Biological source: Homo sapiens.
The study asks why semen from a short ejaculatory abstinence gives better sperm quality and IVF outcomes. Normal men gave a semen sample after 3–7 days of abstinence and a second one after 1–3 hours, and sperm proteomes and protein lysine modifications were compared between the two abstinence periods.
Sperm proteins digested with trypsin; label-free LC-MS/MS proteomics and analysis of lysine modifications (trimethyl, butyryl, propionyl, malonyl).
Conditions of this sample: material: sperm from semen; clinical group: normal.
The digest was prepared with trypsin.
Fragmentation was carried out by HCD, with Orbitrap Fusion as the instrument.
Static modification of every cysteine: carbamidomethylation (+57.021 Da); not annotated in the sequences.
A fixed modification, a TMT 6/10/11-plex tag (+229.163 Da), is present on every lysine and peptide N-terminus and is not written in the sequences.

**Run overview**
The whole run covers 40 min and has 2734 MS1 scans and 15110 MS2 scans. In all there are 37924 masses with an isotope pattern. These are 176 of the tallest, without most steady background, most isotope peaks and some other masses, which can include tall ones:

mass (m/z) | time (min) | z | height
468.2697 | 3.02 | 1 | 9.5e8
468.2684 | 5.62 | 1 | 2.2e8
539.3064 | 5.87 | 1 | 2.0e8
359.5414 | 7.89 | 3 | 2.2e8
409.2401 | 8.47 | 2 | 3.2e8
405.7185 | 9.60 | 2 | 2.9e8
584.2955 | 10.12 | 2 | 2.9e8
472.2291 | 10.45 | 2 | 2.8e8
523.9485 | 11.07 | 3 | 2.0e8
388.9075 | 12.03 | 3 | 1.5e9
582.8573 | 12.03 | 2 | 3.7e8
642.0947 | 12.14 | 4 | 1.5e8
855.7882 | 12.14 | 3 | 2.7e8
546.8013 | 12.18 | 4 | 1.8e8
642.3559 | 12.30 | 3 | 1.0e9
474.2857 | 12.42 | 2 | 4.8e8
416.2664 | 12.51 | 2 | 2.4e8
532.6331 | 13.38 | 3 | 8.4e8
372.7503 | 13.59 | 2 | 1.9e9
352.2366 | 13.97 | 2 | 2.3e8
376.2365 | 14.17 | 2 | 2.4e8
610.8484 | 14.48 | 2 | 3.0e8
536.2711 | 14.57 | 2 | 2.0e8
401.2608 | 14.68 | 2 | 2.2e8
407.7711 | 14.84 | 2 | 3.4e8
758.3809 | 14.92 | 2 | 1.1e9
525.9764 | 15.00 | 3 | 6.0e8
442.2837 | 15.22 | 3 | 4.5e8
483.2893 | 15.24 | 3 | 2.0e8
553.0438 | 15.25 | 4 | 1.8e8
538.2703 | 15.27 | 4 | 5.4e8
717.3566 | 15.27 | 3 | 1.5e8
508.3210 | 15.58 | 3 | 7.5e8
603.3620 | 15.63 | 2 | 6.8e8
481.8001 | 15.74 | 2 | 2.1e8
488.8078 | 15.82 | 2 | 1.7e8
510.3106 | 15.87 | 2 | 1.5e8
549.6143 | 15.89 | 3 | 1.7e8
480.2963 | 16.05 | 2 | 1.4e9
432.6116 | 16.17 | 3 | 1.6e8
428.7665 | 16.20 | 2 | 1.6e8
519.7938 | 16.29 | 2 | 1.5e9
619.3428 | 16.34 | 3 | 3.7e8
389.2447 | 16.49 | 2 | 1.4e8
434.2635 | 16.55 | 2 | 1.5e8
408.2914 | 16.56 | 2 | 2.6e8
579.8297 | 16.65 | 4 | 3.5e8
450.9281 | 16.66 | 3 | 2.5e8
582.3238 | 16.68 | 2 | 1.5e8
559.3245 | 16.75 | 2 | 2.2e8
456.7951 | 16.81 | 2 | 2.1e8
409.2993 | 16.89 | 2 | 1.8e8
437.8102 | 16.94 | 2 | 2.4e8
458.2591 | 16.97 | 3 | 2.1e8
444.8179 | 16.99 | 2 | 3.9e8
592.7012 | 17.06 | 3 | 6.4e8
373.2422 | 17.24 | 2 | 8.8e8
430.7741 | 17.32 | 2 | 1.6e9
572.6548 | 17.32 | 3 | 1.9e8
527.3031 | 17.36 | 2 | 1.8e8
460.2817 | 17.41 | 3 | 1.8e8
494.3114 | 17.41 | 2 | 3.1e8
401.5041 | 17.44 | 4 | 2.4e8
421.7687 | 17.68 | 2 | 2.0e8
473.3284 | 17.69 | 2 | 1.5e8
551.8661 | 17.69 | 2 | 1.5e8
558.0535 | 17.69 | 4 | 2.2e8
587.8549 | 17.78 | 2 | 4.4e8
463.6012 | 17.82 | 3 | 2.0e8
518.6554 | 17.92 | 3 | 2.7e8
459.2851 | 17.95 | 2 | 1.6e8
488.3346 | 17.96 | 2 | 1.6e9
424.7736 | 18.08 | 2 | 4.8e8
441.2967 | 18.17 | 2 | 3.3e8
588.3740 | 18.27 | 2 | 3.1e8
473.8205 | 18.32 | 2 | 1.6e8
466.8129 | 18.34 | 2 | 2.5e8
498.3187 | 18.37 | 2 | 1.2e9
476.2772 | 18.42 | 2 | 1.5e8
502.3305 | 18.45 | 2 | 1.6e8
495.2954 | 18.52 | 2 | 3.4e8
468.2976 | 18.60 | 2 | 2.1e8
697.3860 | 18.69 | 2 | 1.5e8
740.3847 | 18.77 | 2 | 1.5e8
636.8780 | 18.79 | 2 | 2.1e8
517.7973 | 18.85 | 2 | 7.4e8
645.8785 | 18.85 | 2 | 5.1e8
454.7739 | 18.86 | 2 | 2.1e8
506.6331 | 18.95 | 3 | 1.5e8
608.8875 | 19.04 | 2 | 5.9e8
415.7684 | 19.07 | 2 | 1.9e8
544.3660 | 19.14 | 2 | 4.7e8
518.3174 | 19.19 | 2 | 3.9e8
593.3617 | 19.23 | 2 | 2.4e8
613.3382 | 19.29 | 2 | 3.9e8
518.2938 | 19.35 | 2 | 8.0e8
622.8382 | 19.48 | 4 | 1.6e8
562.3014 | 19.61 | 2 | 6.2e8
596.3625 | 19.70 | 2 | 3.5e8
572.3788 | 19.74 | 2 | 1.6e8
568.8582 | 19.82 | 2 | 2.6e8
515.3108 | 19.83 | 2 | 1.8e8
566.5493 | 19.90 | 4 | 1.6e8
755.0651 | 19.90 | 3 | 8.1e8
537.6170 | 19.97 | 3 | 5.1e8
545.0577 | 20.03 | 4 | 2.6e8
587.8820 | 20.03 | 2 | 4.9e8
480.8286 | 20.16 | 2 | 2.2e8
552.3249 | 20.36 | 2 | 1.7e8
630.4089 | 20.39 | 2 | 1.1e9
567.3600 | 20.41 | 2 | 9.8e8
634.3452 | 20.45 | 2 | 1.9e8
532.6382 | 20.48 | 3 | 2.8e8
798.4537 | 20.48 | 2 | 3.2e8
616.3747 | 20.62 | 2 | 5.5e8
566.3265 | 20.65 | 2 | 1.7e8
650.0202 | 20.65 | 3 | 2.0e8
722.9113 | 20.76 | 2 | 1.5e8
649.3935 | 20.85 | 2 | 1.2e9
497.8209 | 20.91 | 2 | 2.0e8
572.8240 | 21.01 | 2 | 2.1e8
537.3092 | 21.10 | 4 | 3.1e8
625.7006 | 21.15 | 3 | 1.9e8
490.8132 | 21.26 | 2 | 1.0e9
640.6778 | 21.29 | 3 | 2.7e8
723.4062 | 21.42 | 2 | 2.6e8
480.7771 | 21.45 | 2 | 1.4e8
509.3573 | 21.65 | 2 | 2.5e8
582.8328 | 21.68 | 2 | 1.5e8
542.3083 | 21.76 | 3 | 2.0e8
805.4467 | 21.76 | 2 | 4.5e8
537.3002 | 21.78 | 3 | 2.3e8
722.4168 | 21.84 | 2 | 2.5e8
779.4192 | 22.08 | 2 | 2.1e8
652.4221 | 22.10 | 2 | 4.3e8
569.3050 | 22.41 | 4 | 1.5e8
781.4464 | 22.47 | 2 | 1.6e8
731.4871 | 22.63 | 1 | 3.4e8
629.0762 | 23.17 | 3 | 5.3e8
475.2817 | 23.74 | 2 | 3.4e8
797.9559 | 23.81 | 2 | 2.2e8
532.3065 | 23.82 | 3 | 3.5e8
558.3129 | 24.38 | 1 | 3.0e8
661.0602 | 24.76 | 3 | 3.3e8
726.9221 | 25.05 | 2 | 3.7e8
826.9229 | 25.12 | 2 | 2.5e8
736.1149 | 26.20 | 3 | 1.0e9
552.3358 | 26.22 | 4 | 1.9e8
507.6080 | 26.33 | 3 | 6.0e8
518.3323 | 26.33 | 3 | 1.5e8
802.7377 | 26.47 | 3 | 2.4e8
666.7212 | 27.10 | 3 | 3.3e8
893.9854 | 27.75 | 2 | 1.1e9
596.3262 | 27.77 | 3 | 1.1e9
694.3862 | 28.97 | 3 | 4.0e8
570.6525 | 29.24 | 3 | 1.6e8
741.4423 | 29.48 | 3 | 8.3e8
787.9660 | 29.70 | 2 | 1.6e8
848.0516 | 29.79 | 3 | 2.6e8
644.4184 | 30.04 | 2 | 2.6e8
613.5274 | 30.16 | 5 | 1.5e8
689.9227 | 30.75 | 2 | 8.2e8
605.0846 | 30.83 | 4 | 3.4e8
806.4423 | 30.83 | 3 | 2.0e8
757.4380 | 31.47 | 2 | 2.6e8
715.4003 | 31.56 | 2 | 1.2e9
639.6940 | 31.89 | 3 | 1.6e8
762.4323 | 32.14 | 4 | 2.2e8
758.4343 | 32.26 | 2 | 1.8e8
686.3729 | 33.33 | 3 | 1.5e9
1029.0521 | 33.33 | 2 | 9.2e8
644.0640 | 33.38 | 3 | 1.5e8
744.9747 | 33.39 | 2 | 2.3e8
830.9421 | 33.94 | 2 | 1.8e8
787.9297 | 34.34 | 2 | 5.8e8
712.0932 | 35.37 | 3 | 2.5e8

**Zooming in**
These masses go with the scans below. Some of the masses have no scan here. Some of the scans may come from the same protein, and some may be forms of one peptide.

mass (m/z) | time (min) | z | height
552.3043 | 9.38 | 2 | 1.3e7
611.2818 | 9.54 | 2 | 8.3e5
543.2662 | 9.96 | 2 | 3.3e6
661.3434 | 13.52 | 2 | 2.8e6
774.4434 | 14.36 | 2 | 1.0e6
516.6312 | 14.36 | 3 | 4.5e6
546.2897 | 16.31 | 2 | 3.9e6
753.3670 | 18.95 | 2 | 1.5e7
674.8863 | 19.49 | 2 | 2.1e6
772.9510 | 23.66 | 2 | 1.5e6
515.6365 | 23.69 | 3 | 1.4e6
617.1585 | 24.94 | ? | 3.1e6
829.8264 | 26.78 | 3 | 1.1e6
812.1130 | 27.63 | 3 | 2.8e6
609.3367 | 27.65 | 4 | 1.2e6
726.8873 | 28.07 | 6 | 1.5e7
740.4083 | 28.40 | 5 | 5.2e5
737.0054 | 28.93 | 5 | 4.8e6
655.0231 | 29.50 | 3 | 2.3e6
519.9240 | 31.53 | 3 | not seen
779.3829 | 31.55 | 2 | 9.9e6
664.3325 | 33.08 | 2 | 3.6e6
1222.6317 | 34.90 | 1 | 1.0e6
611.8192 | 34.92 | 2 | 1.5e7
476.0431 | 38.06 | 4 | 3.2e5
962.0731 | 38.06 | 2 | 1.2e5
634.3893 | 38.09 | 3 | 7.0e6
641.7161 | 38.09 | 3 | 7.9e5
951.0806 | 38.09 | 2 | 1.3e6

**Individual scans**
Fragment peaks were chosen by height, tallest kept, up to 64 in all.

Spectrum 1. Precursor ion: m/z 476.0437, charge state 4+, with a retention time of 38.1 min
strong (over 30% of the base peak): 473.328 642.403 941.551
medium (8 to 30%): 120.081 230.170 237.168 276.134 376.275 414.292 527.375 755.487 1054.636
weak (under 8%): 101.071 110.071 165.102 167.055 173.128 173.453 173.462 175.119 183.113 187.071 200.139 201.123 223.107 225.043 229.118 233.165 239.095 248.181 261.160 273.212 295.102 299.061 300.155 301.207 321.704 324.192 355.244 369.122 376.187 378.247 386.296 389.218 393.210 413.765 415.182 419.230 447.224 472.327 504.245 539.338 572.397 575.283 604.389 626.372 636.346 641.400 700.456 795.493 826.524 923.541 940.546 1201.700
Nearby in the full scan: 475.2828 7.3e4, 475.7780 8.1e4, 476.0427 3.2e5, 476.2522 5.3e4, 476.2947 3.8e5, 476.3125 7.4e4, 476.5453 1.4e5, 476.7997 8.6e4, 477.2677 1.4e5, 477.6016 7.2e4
First choice: ALLDIADLFQVPK (prob. 0.99)
Marked peaks:
- y1, 376.275
- y2, 473.328
- y2^2, 237.168
- y3, 572.397
- y4, 700.456
- b1, 301.207
- b2, 414.292
- b3, 527.375
- b4, 642.403
- b5, 755.487
- b6, 826.524
- b7, 941.551
- b8, 1054.636
- b9, 1201.700
- b7-18, 923.541
- a1, 273.212
- a2, 386.296
- int. AD, 187.071
- int. LD-28, 201.123
- int. LD, 229.118
- int. LF-28, 233.165
- int. LF, 261.160
- int. FQ, 276.134
- int. DIA, 300.155
- int. DLF, 376.187
- int. LFQ, 389.218
- int. DIAD, 415.182
- int. ADLF, 447.224
- int. DLFQ, 504.245
- immonium Q, 101.071
- immonium F, 120.081
- whole tag, 230.170

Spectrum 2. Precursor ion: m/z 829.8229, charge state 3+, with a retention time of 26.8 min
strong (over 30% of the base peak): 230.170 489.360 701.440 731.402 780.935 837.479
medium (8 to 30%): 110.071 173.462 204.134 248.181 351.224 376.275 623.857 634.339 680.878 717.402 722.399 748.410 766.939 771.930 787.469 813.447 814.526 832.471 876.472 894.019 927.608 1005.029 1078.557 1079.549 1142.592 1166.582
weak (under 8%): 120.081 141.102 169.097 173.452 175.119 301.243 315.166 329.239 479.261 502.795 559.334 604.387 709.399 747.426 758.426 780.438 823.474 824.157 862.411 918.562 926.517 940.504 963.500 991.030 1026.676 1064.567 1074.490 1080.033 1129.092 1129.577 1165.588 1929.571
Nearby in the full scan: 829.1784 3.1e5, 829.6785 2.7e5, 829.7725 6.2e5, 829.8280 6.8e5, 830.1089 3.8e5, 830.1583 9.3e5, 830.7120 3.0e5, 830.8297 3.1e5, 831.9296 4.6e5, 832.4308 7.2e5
First choice: SKSENLENTVIIPDIK (prob. 0.99)
Marked peaks:
- y1, 376.275
- y2, 489.360
- y3, 604.387
- y4, 701.440
- y4^2, 351.224
- y5, 814.526
- y6, 927.608
- y7, 1026.676
- b5^2, 502.795
- b6^2, 559.334
- b7^2, 623.857
- b8^2, 680.878
- b9^2, 731.402
- b10^2, 780.935
- b11^2, 837.479
- b12^2, 894.019
- b9-18^2, 722.399
- b10-18^2, 771.930
- prec-17^3, 824.157
- int. NTV, 315.166
- whole tag, 230.170

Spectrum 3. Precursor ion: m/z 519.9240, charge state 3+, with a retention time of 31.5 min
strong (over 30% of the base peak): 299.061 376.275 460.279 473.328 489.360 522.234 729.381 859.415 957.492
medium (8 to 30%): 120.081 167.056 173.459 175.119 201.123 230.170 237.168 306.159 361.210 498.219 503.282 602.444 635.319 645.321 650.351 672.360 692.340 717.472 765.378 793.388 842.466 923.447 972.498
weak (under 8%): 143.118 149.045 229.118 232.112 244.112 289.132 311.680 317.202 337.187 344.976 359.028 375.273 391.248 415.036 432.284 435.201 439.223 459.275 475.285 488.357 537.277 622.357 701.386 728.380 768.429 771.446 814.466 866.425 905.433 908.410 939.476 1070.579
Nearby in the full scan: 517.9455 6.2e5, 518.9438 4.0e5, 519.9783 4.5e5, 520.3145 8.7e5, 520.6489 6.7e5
First choice: SWFDTGLSEMR (prob. 0.99)
Marked peaks:
- y1, 175.119
- y2, 306.159
- y3, 435.201
- y4, 522.234
- y5, 635.319
- y6, 692.340
- y7, 793.388
- y8, 908.410
- b1, 317.202
- b2, 503.282
- b3, 650.351
- b4, 765.378
- b5, 866.425
- b6, 923.447
- y2-17, 289.132
- b6-18, 905.433
- a2, 475.285
- a3, 622.357
- immonium F, 120.081
- whole tag, 230.170

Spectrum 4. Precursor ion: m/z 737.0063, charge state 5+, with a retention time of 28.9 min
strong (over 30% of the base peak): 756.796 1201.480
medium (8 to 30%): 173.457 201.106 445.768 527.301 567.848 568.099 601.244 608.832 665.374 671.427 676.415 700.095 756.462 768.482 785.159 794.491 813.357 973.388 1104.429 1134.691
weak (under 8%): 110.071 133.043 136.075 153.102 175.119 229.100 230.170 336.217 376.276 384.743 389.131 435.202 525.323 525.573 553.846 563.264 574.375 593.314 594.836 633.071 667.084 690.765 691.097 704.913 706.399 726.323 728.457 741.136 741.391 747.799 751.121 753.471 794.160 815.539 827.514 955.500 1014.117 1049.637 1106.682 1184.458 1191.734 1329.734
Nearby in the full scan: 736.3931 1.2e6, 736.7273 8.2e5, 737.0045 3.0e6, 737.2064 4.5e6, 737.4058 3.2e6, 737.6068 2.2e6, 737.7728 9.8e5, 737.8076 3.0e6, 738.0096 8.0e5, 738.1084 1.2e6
First choice: KLDREEIKPVMALGIVPMCSYQMER (prob. 0.99)
Marked peaks:
- y1, 175.119
- y3, 435.202
- y4, 563.264
- y5, 726.323
- y6, 813.357
- y7, 973.388
- y8, 1104.429
- y9, 1201.480
- y9^2, 601.244
- b3, 815.539
- b11^2, 1014.117
- b11^3, 676.415
- b12^2, 1049.637
- b12^3, 700.095
- b14^2, 1134.691
- b14^3, 756.796
- b15^3, 794.491
- b16^3, 827.514
- y9-17, 1184.458
- int. PM-28, 201.106
- int. PM, 229.100
- int. PMC, 389.131
- immonium C(cam), 133.043
- immonium Y, 136.075
- whole tag, 230.170

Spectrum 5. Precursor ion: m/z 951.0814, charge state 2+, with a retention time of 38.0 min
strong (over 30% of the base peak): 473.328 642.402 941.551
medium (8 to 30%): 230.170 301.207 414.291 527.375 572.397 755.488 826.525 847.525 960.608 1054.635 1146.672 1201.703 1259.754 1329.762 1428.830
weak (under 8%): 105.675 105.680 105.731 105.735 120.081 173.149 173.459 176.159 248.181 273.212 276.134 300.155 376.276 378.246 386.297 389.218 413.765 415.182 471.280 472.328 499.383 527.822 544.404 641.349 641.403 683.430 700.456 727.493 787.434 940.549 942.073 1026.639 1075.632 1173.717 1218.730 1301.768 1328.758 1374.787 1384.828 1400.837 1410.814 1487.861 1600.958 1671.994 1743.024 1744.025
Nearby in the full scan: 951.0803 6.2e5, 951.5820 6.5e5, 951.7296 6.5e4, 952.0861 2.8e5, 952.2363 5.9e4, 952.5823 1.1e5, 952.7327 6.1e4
Same neutral mass as scan 1, at another charge and at about the same time. The peaks in common include scan 1's b6, b7, b8, b9, y1, y2, y3 and y4.
First choice: ALLDIADLFQVPK (prob. 0.99)
Marked peaks:
- y1, 376.276
- y2, 473.328
- y3, 572.397
- y4, 700.456
- y5, 847.525
- y6, 960.608
- y7, 1075.632
- y8, 1146.672
- y9, 1259.754
- y10, 1374.787
- y11, 1487.861
- y12, 1600.958
- b1, 301.207
- b2, 414.291
- b3, 527.375
- b4, 642.402
- b5, 755.488
- b6, 826.525
- b7, 941.551
- b8, 1054.635
- b9, 1201.703
- b10, 1329.762
- b11, 1428.830
- y4-17, 683.430
- b11-18, 1410.814
- a1, 273.212
- a2, 386.297
- a3, 499.383
- a5, 727.493
- a8, 1026.639
- a10, 1301.768
- a11, 1400.837
- prec-18^2, 942.073
- int. FQ, 276.134
- int. DIA, 300.155
- int. LFQ, 389.218
- int. DIAD, 415.182
- immonium F, 120.081
- whole tag, 230.170

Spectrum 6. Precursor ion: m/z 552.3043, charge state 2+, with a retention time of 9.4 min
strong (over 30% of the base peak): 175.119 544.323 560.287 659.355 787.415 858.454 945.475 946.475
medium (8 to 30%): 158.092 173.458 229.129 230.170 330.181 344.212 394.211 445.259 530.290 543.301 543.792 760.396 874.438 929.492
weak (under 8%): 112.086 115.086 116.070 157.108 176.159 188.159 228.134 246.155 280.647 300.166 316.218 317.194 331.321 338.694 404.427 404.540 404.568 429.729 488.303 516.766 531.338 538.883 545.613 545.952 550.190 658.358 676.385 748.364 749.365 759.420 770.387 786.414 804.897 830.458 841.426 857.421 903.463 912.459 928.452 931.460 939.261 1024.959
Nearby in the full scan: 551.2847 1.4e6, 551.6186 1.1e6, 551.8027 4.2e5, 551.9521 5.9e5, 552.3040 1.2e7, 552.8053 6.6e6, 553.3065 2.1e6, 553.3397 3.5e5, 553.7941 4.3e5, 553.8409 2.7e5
First choice: NTDVQAAR (prob. 0.99)
Marked peaks:
- y1, 175.119
- y2, 246.155
- y3, 317.194
- y5, 544.323
- y6^2, 330.181
- y7, 760.396
- b1, 344.212
- b2, 445.259
- b3, 560.287
- b4, 659.355
- b5, 787.415
- b6, 858.454
- b7, 929.492
- y1-18, 157.108
- y1-17, 158.092
- y2-17, 229.129
- y3-17, 300.166
- b5-17, 770.387
- b6-17, 841.426
- b7-17, 912.459
- a1, 316.218
- a5, 759.420
- a6, 830.458
- prec-18^2, 543.301
- prec-17^2, 543.792
- int. VQ, 228.134
- immonium R-17, 112.086
- whole tag, 230.170

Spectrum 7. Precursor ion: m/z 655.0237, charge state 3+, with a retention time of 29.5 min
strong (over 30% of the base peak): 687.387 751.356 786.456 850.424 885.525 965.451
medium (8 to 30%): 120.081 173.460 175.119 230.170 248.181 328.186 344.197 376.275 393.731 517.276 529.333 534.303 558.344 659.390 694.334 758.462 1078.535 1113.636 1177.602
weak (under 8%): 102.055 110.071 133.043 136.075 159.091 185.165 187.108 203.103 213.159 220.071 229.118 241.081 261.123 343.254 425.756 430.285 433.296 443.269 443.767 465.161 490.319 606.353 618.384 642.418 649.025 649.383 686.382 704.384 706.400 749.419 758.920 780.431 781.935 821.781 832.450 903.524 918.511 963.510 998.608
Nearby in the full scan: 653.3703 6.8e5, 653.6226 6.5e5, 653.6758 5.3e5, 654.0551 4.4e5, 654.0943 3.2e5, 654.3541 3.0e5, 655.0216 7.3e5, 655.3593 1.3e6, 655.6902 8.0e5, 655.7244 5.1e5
First choice: LSQEVVLDVGCPYVR (prob. 0.99)
Marked peaks:
- y1, 175.119
- y4, 534.303
- y5, 694.334
- y6, 751.356
- y7, 850.424
- y8, 965.451
- y9, 1078.535
- y10, 1177.602
- b1, 343.254
- b2, 430.285
- b3, 558.344
- b4, 687.387
- b5, 786.456
- b6, 885.525
- b7, 998.608
- b8, 1113.636
- y4-17, 517.276
- a4, 659.390
- a5, 758.462
- int. VL-28, 185.165
- int. VL, 213.159
- int. EV, 229.118
- int. PY, 261.123
- int. EVV, 328.186
- immonium E, 102.055
- immonium C(cam), 133.043
- immonium Y, 136.075
- whole tag, 230.170

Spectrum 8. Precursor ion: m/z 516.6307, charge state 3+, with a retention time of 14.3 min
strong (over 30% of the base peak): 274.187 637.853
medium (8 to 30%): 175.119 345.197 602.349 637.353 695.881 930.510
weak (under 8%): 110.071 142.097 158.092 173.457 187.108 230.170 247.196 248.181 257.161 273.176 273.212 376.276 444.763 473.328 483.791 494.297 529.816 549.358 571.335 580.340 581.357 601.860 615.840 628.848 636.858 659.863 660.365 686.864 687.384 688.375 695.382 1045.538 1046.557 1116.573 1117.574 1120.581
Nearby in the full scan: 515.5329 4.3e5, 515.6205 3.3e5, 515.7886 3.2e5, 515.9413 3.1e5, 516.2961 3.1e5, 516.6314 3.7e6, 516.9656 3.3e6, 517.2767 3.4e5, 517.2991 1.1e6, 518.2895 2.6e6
First choice: N[+0.9840]GKEVATDVR (prob. 0.99)
Marked peaks:
- y1, 175.119
- y2, 274.187
- y6, 660.365
- y9^2, 602.349
- b1, 345.197
- b4^2, 444.763
- b5^2, 494.297
- b6^2, 529.816
- b7^2, 580.340
- b8^2, 637.853
- b9^2, 687.384
- y1-17, 158.092
- y2-17, 257.161
- b7-18^2, 571.335
- b8-18^2, 628.848
- whole tag, 230.170

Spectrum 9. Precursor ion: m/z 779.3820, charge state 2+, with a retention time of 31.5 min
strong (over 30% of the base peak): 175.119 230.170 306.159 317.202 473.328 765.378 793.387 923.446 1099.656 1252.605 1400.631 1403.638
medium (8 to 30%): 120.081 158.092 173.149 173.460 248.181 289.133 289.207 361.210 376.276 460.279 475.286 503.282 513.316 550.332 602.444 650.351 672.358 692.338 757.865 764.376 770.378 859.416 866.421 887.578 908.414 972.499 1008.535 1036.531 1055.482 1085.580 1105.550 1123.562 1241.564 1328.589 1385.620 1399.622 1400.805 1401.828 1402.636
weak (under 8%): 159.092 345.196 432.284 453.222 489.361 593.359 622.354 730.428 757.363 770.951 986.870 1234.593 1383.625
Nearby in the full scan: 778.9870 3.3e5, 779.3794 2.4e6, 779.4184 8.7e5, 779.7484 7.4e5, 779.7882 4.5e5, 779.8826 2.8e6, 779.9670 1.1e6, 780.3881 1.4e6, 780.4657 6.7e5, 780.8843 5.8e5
The same neutral mass as scan 3, at another charge and at about the same time. Shared peaks include that scan's b4, b5, b6, y1, y2, y6, y7 and y8.
First choice: SWFDTGLSEMR (prob. 0.99)
Marked peaks:
- y1, 175.119
- y2, 306.159
- y6, 692.338
- y7, 793.387
- y8, 908.414
- y9, 1055.482
- y10, 1241.564
- b1, 317.202
- b2, 503.282
- b3, 650.351
- b4, 765.378
- b5, 866.421
- b6, 923.446
- b7, 1036.531
- b8, 1123.562
- b9, 1252.605
- y1-17, 158.092
- y2-17, 289.133
- b8-18, 1105.550
- b9-18, 1234.593
- a1, 289.207
- a2, 475.286
- a3, 622.354
- a7, 1008.535
- prec-18^2, 770.378
- immonium F, 120.081
- immonium W, 159.092
- whole tag, 230.170

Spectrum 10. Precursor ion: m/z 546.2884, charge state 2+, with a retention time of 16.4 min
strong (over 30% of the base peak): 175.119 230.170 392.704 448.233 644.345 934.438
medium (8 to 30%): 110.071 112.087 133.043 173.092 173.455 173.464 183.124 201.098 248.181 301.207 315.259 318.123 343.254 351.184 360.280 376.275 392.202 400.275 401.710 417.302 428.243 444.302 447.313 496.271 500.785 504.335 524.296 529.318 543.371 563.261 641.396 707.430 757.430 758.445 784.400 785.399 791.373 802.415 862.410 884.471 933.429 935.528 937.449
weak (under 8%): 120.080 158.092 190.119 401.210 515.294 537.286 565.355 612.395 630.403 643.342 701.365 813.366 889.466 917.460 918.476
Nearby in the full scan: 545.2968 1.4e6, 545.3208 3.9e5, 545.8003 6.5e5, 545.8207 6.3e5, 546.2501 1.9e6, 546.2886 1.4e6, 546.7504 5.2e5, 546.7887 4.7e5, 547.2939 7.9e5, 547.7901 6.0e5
First choice: AVEDLCR (prob. 0.99)
Marked peaks:
- y1, 175.119
- y3, 448.233
- y4, 563.261
- y6, 791.373
- b1, 301.207
- b2, 400.275
- b3, 529.318
- b4, 644.345
- b5, 757.430
- b6, 917.460
- y1-17, 158.092
- y2-17, 318.123
- a6, 889.466
- prec-18^2, 537.286
- immonium R-17, 112.087
- immonium C(cam), 133.043
- whole tag, 230.170

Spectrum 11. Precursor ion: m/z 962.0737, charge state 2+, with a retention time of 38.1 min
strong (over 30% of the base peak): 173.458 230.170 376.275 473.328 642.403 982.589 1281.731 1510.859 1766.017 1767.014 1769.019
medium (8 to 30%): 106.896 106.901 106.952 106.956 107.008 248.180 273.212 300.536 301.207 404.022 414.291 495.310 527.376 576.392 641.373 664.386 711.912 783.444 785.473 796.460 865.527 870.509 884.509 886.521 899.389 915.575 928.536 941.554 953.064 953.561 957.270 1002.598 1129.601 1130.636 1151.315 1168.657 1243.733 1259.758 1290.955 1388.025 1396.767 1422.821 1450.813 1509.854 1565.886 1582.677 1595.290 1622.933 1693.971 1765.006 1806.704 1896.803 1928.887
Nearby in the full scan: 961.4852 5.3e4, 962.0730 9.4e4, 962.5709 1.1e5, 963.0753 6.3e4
First choice: not identified

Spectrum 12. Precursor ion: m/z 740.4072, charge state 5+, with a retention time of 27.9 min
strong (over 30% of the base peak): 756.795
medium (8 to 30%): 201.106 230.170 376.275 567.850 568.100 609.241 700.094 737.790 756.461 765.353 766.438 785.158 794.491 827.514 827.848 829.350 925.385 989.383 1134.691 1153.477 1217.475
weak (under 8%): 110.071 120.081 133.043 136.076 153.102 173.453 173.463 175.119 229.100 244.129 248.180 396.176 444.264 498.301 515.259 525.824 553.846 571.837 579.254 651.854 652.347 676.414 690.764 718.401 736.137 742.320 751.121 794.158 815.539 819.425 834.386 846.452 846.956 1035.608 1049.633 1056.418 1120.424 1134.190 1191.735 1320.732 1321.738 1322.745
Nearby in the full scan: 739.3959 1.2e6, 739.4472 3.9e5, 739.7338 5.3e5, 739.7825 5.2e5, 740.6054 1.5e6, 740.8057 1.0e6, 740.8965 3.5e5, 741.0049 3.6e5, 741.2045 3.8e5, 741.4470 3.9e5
First choice: KLDREEIKPVMALGIVPMCSYQM[+15.9949]ER with an M+1 precursor (prob. 0.99)
Marked peaks:
- y1, 175.119
- y4, 579.254
- y5, 742.320
- y6, 829.350
- y7, 989.383
- y8, 1120.424
- y9, 1217.475
- y9^2, 609.241
- b3, 815.539
- b11^3, 676.414
- b12^2, 1049.633
- b12^3, 700.094
- b13^3, 737.790
- b14^2, 1134.691
- b14^3, 756.795
- b15^3, 794.491
- b16^3, 827.514
- y4-64, 515.259
- y6-64, 765.353
- y7-64, 925.385
- y8-64, 1056.418
- y9-64, 1153.477
- int. PM-28, 201.106
- int. PM, 229.100
- immonium C(cam), 133.043
- immonium Y, 136.076
- whole tag, 230.170
- b16^3 13C, 827.848

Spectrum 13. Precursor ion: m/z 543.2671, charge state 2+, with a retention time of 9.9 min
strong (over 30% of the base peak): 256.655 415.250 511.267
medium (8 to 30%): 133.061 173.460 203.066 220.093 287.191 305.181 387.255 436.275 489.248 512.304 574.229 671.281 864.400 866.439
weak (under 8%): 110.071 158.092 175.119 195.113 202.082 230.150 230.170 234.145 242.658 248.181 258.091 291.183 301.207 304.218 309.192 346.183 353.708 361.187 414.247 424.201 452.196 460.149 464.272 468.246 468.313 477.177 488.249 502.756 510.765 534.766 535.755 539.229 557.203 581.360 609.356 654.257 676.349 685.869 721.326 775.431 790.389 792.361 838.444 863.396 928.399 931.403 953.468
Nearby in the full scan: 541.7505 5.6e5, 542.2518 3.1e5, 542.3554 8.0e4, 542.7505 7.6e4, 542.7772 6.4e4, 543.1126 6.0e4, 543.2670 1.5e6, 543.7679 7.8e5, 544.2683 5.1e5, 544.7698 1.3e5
First choice: AYM[+15.9949]ENGR (prob. 0.90)
Marked peaks:
- y1, 175.119
- y3, 346.183
- b1, 301.207
- b2, 464.272
- y1-17, 158.092
- y6-64, 721.326
- b4-64, 676.349
- b5-64, 790.389
- a2, 436.275
- prec-64^2, 511.267
- whole tag, 230.170

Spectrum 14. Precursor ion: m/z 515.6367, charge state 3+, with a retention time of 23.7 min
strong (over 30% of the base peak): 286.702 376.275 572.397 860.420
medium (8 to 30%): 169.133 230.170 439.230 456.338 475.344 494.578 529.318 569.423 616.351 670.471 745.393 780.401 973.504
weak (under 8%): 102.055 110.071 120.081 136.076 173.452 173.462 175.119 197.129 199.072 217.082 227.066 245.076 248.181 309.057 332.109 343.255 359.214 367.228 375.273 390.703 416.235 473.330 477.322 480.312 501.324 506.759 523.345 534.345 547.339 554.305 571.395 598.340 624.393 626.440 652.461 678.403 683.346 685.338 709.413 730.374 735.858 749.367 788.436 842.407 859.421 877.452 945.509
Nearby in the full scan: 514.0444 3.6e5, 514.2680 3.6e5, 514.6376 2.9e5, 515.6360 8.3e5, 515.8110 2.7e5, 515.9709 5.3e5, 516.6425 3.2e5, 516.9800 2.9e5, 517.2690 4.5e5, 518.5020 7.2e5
First choice: EGISEDLPVK (prob. 0.99)
Marked peaks:
- y1, 376.275
- y2, 475.344
- y3, 572.397
- y3^2, 286.702
- b1, 359.214
- b2, 416.235
- b3, 529.318
- b4, 616.351
- b5, 745.393
- b6, 860.420
- b7, 973.504
- b4-18, 598.340
- b6-18, 842.407
- a3, 501.324
- a7, 945.509
- int. PV-28, 169.133
- int. PV, 197.129
- int. SE-18, 199.072
- int. SE, 217.082
- int. ED-18, 227.066
- int. ED, 245.076
- int. SED, 332.109
- immonium E, 102.055
- whole tag, 230.170

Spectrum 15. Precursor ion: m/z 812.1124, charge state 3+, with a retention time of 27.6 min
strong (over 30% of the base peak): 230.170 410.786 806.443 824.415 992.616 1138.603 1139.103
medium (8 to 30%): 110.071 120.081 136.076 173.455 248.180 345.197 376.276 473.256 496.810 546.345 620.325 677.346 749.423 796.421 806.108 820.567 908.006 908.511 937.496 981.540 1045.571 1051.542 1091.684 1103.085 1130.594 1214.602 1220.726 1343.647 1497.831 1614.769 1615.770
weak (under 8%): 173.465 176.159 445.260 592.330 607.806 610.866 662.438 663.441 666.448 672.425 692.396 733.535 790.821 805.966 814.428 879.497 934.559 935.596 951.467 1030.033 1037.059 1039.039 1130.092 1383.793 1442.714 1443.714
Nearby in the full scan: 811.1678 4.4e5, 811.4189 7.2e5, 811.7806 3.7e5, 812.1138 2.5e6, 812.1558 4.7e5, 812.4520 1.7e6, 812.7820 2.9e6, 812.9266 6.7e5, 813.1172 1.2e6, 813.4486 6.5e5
First choice: DQFGFINYEVGDSKK (prob. 0.99)
Marked peaks:
- y1, 376.276
- y2, 733.535
- y3, 820.567
- y3^2, 410.786
- y4, 935.596
- y5, 992.616
- y5^2, 496.810
- y6, 1091.684
- y6^2, 546.345
- y7, 1220.726
- y7^2, 610.866
- y8, 1383.793
- y8^2, 692.396
- y9, 1497.831
- y9^2, 749.423
- y10^2, 805.966
- y11^2, 879.497
- y12^2, 908.006
- y13^2, 981.540
- y14^2, 1045.571
- b1, 345.197
- b2, 473.256
- b3, 620.325
- b4, 677.346
- b5, 824.415
- b6, 937.496
- b7, 1051.542
- b8, 1214.602
- b9, 1343.647
- b10, 1442.714
- b12, 1614.769
- b14^2, 1030.033
- y14-17^2, 1037.059
- a2, 445.260
- a3, 592.330
- a5, 796.421
- prec-18^3, 806.108
- prec-17^3, 806.443
- immonium F, 120.081
- immonium Y, 136.076
- whole tag, 230.170
- y12^2 13C, 908.511
- b10 13C, 1443.714
- b12 13C, 1615.770

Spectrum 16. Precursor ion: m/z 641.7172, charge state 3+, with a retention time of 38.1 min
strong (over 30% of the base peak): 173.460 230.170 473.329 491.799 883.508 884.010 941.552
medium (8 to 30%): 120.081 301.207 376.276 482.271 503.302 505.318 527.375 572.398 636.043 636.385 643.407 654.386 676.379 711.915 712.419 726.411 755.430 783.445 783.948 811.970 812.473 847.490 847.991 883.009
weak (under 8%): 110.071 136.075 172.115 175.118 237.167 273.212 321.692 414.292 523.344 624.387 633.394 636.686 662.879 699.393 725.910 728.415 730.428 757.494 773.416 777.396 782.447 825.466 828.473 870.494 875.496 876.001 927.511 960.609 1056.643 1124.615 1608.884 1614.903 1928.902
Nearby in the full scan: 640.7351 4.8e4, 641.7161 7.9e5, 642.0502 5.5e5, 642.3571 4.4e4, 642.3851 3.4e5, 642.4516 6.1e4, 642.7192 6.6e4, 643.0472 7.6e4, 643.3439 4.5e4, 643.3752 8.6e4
Compared with scan 5, the neutral mass is about 21.98 Da heavier. Recurring here: scan 5's b1, b2, b3, y1, y2, y3 and y6.
First choice: ALLDIADLFQVPK + a sodium ion in place of a proton (+21.982 Da) (site open) (prob. 0.90)
Marked peaks:
- y1, 376.276
- y2, 473.329
- y2^2, 237.167
- y3, 572.398
- y6, 960.609
- y11^2, 755.430
- y12^2, 811.970
- b1, 301.207
- b2, 414.292
- b3, 527.375
- b4-18, 624.387
- a1, 273.212
- prec-17^3, 636.043
- immonium F, 120.081
- whole tag, 230.170
- y12^2 13C, 812.473

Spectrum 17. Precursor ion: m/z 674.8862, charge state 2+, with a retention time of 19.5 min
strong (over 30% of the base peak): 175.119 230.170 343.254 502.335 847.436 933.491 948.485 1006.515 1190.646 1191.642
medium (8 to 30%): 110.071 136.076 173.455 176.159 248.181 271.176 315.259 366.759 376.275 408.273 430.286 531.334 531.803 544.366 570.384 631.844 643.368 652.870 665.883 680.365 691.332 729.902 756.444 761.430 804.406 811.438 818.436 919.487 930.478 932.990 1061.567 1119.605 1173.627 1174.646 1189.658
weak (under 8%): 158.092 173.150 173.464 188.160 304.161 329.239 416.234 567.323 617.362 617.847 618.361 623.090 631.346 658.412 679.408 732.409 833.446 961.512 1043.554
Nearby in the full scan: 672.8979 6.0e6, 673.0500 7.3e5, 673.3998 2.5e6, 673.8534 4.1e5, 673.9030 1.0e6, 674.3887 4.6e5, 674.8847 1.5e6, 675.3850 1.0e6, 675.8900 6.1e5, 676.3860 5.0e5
First choice: ISTSNDTIIR (prob. 0.99)
Marked peaks:
- y1, 175.119
- y4, 502.335
- y5, 617.362
- y7, 818.436
- y8, 919.487
- y9, 1006.515
- b1, 343.254
- b2, 430.286
- b3, 531.334
- b4, 618.361
- b5, 732.409
- b6, 847.436
- b7, 948.485
- b8, 1061.567
- b9, 1174.646
- y1-17, 158.092
- y2-17, 271.176
- b7-18, 930.478
- b8-18, 1043.554
- a1, 315.259
- prec-18^2, 665.883
- whole tag, 230.170

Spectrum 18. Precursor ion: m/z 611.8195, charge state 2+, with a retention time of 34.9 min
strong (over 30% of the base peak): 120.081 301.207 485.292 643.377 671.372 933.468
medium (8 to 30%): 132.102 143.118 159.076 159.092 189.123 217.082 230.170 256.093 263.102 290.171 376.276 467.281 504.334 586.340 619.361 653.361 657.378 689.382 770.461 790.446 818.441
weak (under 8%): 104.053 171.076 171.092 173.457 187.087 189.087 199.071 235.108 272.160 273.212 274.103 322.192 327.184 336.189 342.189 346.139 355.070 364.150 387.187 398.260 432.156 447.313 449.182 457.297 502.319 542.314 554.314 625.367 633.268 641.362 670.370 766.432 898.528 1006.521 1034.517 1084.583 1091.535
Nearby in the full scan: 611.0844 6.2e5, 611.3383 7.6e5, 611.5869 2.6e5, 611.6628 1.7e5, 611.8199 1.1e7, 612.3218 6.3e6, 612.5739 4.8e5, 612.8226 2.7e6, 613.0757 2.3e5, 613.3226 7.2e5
First choice: APSWFDTGL (prob. 0.99)
Marked peaks:
- y1, 132.102
- y2, 189.123
- y3, 290.171
- b1, 301.207
- b2, 398.260
- b3, 485.292
- b4, 671.372
- b5, 818.441
- b6, 933.468
- b7, 1034.517
- b8, 1091.535
- y3-18, 272.160
- y4-18, 387.187
- b3-18, 467.281
- b4-18, 653.361
- a1, 273.212
- a3, 457.297
- a4, 643.377
- a5, 790.446
- a7, 1006.521
- int. TG, 159.076
- int. DT-28, 189.087
- int. DT-18, 199.071
- int. DT, 217.082
- int. FD-28, 235.108
- int. DTG-18, 256.093
- int. FD, 263.102
- int. DTG, 274.103
- int. FDT-18, 346.139
- int. FDT, 364.150
- int. WFD, 449.182
- int. PSWFD, 633.268
- immonium F, 120.081
- immonium W, 159.092
- whole tag, 230.170

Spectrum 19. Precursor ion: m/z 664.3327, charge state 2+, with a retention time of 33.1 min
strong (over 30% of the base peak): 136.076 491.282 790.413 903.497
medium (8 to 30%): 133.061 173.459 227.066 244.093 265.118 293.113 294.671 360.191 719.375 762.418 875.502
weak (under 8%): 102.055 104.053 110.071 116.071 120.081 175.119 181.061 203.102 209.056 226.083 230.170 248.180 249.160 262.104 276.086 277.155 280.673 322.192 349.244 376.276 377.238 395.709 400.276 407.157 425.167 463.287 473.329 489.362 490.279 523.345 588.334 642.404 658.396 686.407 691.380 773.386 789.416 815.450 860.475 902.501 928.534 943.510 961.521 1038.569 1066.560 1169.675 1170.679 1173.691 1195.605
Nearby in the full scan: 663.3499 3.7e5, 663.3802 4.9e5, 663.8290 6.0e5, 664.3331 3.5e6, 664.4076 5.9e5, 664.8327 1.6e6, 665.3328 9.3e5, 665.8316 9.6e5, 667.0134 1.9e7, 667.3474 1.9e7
First choice: FNPMAIYEN (prob. 0.99)
Marked peaks:
- y1, 133.061
- y2, 262.104
- y3, 425.167
- b1, 377.238
- b2, 491.282
- b3, 588.334
- b4, 719.375
- b5, 790.413
- b6, 903.497
- b7, 1066.560
- b8, 1195.605
- y2-18, 244.093
- y3-18, 407.157
- b5-17, 773.386
- a1, 349.244
- a2, 463.287
- a4, 691.380
- a5, 762.418
- a6, 875.502
- a7, 1038.569
- int. IY-28, 249.160
- int. YE-28, 265.118
- int. IY, 277.155
- int. YE, 293.113
- immonium E, 102.055
- immonium M, 104.053
- immonium F, 120.081
- immonium Y, 136.076
- whole tag, 230.170

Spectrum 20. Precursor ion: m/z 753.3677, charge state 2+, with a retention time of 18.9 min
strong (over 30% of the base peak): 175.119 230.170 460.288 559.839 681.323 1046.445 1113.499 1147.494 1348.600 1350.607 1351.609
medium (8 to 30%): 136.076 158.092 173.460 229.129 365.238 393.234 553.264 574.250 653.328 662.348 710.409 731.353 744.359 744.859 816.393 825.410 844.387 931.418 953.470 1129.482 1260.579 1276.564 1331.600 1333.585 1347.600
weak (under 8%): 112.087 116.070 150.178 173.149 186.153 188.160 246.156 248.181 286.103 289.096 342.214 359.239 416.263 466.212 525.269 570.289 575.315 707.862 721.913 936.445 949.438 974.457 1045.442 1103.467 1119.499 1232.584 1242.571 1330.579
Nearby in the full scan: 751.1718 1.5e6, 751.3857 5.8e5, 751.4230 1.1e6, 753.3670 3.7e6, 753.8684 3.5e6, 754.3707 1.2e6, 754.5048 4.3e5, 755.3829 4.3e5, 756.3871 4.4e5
First choice: YCQYSDTLAR (prob. 0.99)
Marked peaks:
- y1, 175.119
- y2, 246.156
- y3, 359.239
- y4, 460.288
- y5, 575.315
- y6, 662.348
- y7, 825.410
- y8, 953.470
- y9, 1113.499
- b1, 393.234
- b2, 553.264
- b3, 681.323
- b4, 844.387
- b5, 931.418
- b6, 1046.445
- b7, 1147.494
- b8, 1260.579
- y1-17, 158.092
- y2-17, 229.129
- y3-17, 342.214
- y8-17, 936.445
- b7-18, 1129.482
- b8-18, 1242.571
- a1, 365.238
- a2, 525.269
- a3, 653.328
- a4, 816.393
- a7, 1119.499
- a8, 1232.584
- prec-18^2, 744.359
- prec-17^2, 744.859
- int. CQ, 289.096
- immonium R-17, 112.087
- immonium Y, 136.076
- whole tag, 230.170

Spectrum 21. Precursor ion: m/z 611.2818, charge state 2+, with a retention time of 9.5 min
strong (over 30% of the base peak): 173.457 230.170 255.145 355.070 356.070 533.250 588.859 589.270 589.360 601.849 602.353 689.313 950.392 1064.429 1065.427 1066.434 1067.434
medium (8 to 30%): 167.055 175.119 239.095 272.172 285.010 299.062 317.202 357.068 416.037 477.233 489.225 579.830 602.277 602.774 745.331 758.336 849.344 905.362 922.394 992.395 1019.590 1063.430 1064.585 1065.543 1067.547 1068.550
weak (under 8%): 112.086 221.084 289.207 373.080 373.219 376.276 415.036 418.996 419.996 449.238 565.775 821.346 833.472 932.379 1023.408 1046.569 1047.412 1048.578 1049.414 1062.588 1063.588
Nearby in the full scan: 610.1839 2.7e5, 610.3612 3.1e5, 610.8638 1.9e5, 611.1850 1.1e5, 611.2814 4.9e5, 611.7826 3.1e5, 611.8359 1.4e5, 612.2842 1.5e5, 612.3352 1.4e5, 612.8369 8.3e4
First choice: SCPDCTPR (prob. 0.99)
Marked peaks:
- y1, 175.119
- y2, 272.172
- y3, 373.219
- y4, 533.250
- y6, 745.331
- y7, 905.362
- b1, 317.202
- b2, 477.233
- b4, 689.313
- b5, 849.344
- b6, 950.392
- y2-17, 255.145
- b6-18, 932.379
- a1, 289.207
- a2, 449.238
- a5, 821.346
- a6, 922.394
- prec-18^2, 602.277
- prec-17^2, 602.774
- immonium R-17, 112.086
- whole tag, 230.170

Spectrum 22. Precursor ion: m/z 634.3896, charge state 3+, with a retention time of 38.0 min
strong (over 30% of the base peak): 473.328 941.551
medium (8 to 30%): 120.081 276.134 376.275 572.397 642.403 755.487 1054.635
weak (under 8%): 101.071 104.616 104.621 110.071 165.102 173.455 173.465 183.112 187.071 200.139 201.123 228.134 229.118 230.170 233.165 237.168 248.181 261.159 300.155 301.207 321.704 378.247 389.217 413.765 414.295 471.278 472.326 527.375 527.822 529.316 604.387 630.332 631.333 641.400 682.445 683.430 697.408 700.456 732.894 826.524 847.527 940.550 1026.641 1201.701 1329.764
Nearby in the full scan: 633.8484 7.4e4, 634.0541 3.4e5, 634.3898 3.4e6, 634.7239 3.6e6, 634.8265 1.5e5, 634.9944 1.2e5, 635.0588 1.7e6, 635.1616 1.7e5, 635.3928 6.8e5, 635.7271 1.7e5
The same neutral mass as scan 1, at another charge and at about the same time. The peaks in common include that scan's b7, b8, b9, y1, y2, y2^2, y3 and y4.
First choice: ALLDIADLFQVPK (prob. 0.99)
Marked peaks:
- y1, 376.275
- y2, 473.328
- y2^2, 237.168
- y3, 572.397
- y4, 700.456
- y5, 847.527
- b1, 301.207
- b2, 414.295
- b3, 527.375
- b4, 642.403
- b5, 755.487
- b6, 826.524
- b7, 941.551
- b8, 1054.635
- b9, 1201.701
- b10, 1329.764
- y4-18, 682.445
- y4-17, 683.430
- y7-18^2, 529.316
- a8, 1026.641
- int. AD, 187.071
- int. QV-28, 200.139
- int. LD-28, 201.123
- int. QV, 228.134
- int. LD, 229.118
- int. LF-28, 233.165
- int. LF, 261.159
- int. FQ, 276.134
- int. DIA, 300.155
- int. LFQ, 389.217
- immonium Q, 101.071
- immonium F, 120.081
- whole tag, 230.170

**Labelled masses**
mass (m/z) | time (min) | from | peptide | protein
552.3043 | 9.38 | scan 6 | NTDVQAAR | CPT1B
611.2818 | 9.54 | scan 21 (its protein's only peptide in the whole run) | SCPDCTPR | SPMIP4 (rests on one peptide)
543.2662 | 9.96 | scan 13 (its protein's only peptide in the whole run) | AYM[+15.9949]ENGR | PM20D2 (rests on one peptide)
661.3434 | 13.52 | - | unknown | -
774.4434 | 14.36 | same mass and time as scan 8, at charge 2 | N[+0.9840]GKEVATDVR | CSDE1
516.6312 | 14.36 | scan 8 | N[+0.9840]GKEVATDVR | CSDE1
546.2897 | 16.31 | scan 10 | AVEDLCR | MYCBP2
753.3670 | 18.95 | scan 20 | YCQYSDTLAR | LYZL4
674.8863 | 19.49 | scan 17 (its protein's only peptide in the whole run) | ISTSNDTIIR | BBS2 (rests on one peptide)
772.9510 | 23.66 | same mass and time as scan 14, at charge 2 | EGISEDLPVK | MYCBP2
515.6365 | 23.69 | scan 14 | EGISEDLPVK | MYCBP2
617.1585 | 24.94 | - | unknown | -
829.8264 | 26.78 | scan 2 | SKSENLENTVIIPDIK | MYCBP2
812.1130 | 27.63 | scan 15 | DQFGFINYEVGDSKK | CSDE1
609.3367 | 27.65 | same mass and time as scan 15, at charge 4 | DQFGFINYEVGDSKK | CSDE1
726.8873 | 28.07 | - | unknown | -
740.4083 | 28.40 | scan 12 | KLDREEIKPVMALGIVPMCSYQM[+15.9949]ER with an M+1 precursor | CPT1B
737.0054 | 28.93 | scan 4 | KLDREEIKPVMALGIVPMCSYQMER | CPT1B
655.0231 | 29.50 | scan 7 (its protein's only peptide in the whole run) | LSQEVVLDVGCPYVR | MAN2C1 (rests on one peptide)
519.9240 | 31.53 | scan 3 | SWFDTGLSEMR | CRYAB
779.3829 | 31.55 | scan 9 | SWFDTGLSEMR | CRYAB
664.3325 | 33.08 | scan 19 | FNPMAIYEN | LYZL4
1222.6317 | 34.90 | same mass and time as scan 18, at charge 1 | APSWFDTGL | CRYAB
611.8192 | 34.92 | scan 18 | APSWFDTGL | CRYAB
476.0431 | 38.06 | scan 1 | ALLDIADLFQVPK | CPT1B
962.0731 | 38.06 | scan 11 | unknown | -
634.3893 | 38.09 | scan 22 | ALLDIADLFQVPK | CPT1B
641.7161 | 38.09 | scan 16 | ALLDIADLFQVPK, carrying a sodium ion in place of a proton (+21.982 Da) at an undetermined site | CPT1B
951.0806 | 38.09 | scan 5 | ALLDIADLFQVPK | CPT1B

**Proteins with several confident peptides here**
- Scans 1, 4, 5, 6, 12, 16 and 22: 3 peptides of Carnitine O-palmitoyltransferase 1, muscle isoform (CPT1B, Q92523). These scans cover residues 266-273, 287-311 and 757-769 of its 772 residues.
- Scans 2, 10 and 14: 3 peptides of E3 ubiquitin-protein ligase MYCBP2 (MYCBP2, O75592). These scans cover residues 125-140, 3380-3389 and 3819-3825 of its 4678 residues.
- Scans 3, 9 and 18: 2 peptides of Alpha-crystallin B chain (CRYAB, P02511). These scans cover residues 57-69 of its 175 residues.
- Scans 8 and 15: 2 peptides of Cold shock domain-containing protein E1 (CSDE1, O75534). These scans cover residues 237-246 and 683-697 of its 798 residues.
- Scans 19 and 20: 2 peptides of Lysozyme-like protein 4 (LYZL4, Q96KX0). These scans cover residues 57-65 and 130-139 of its 146 residues.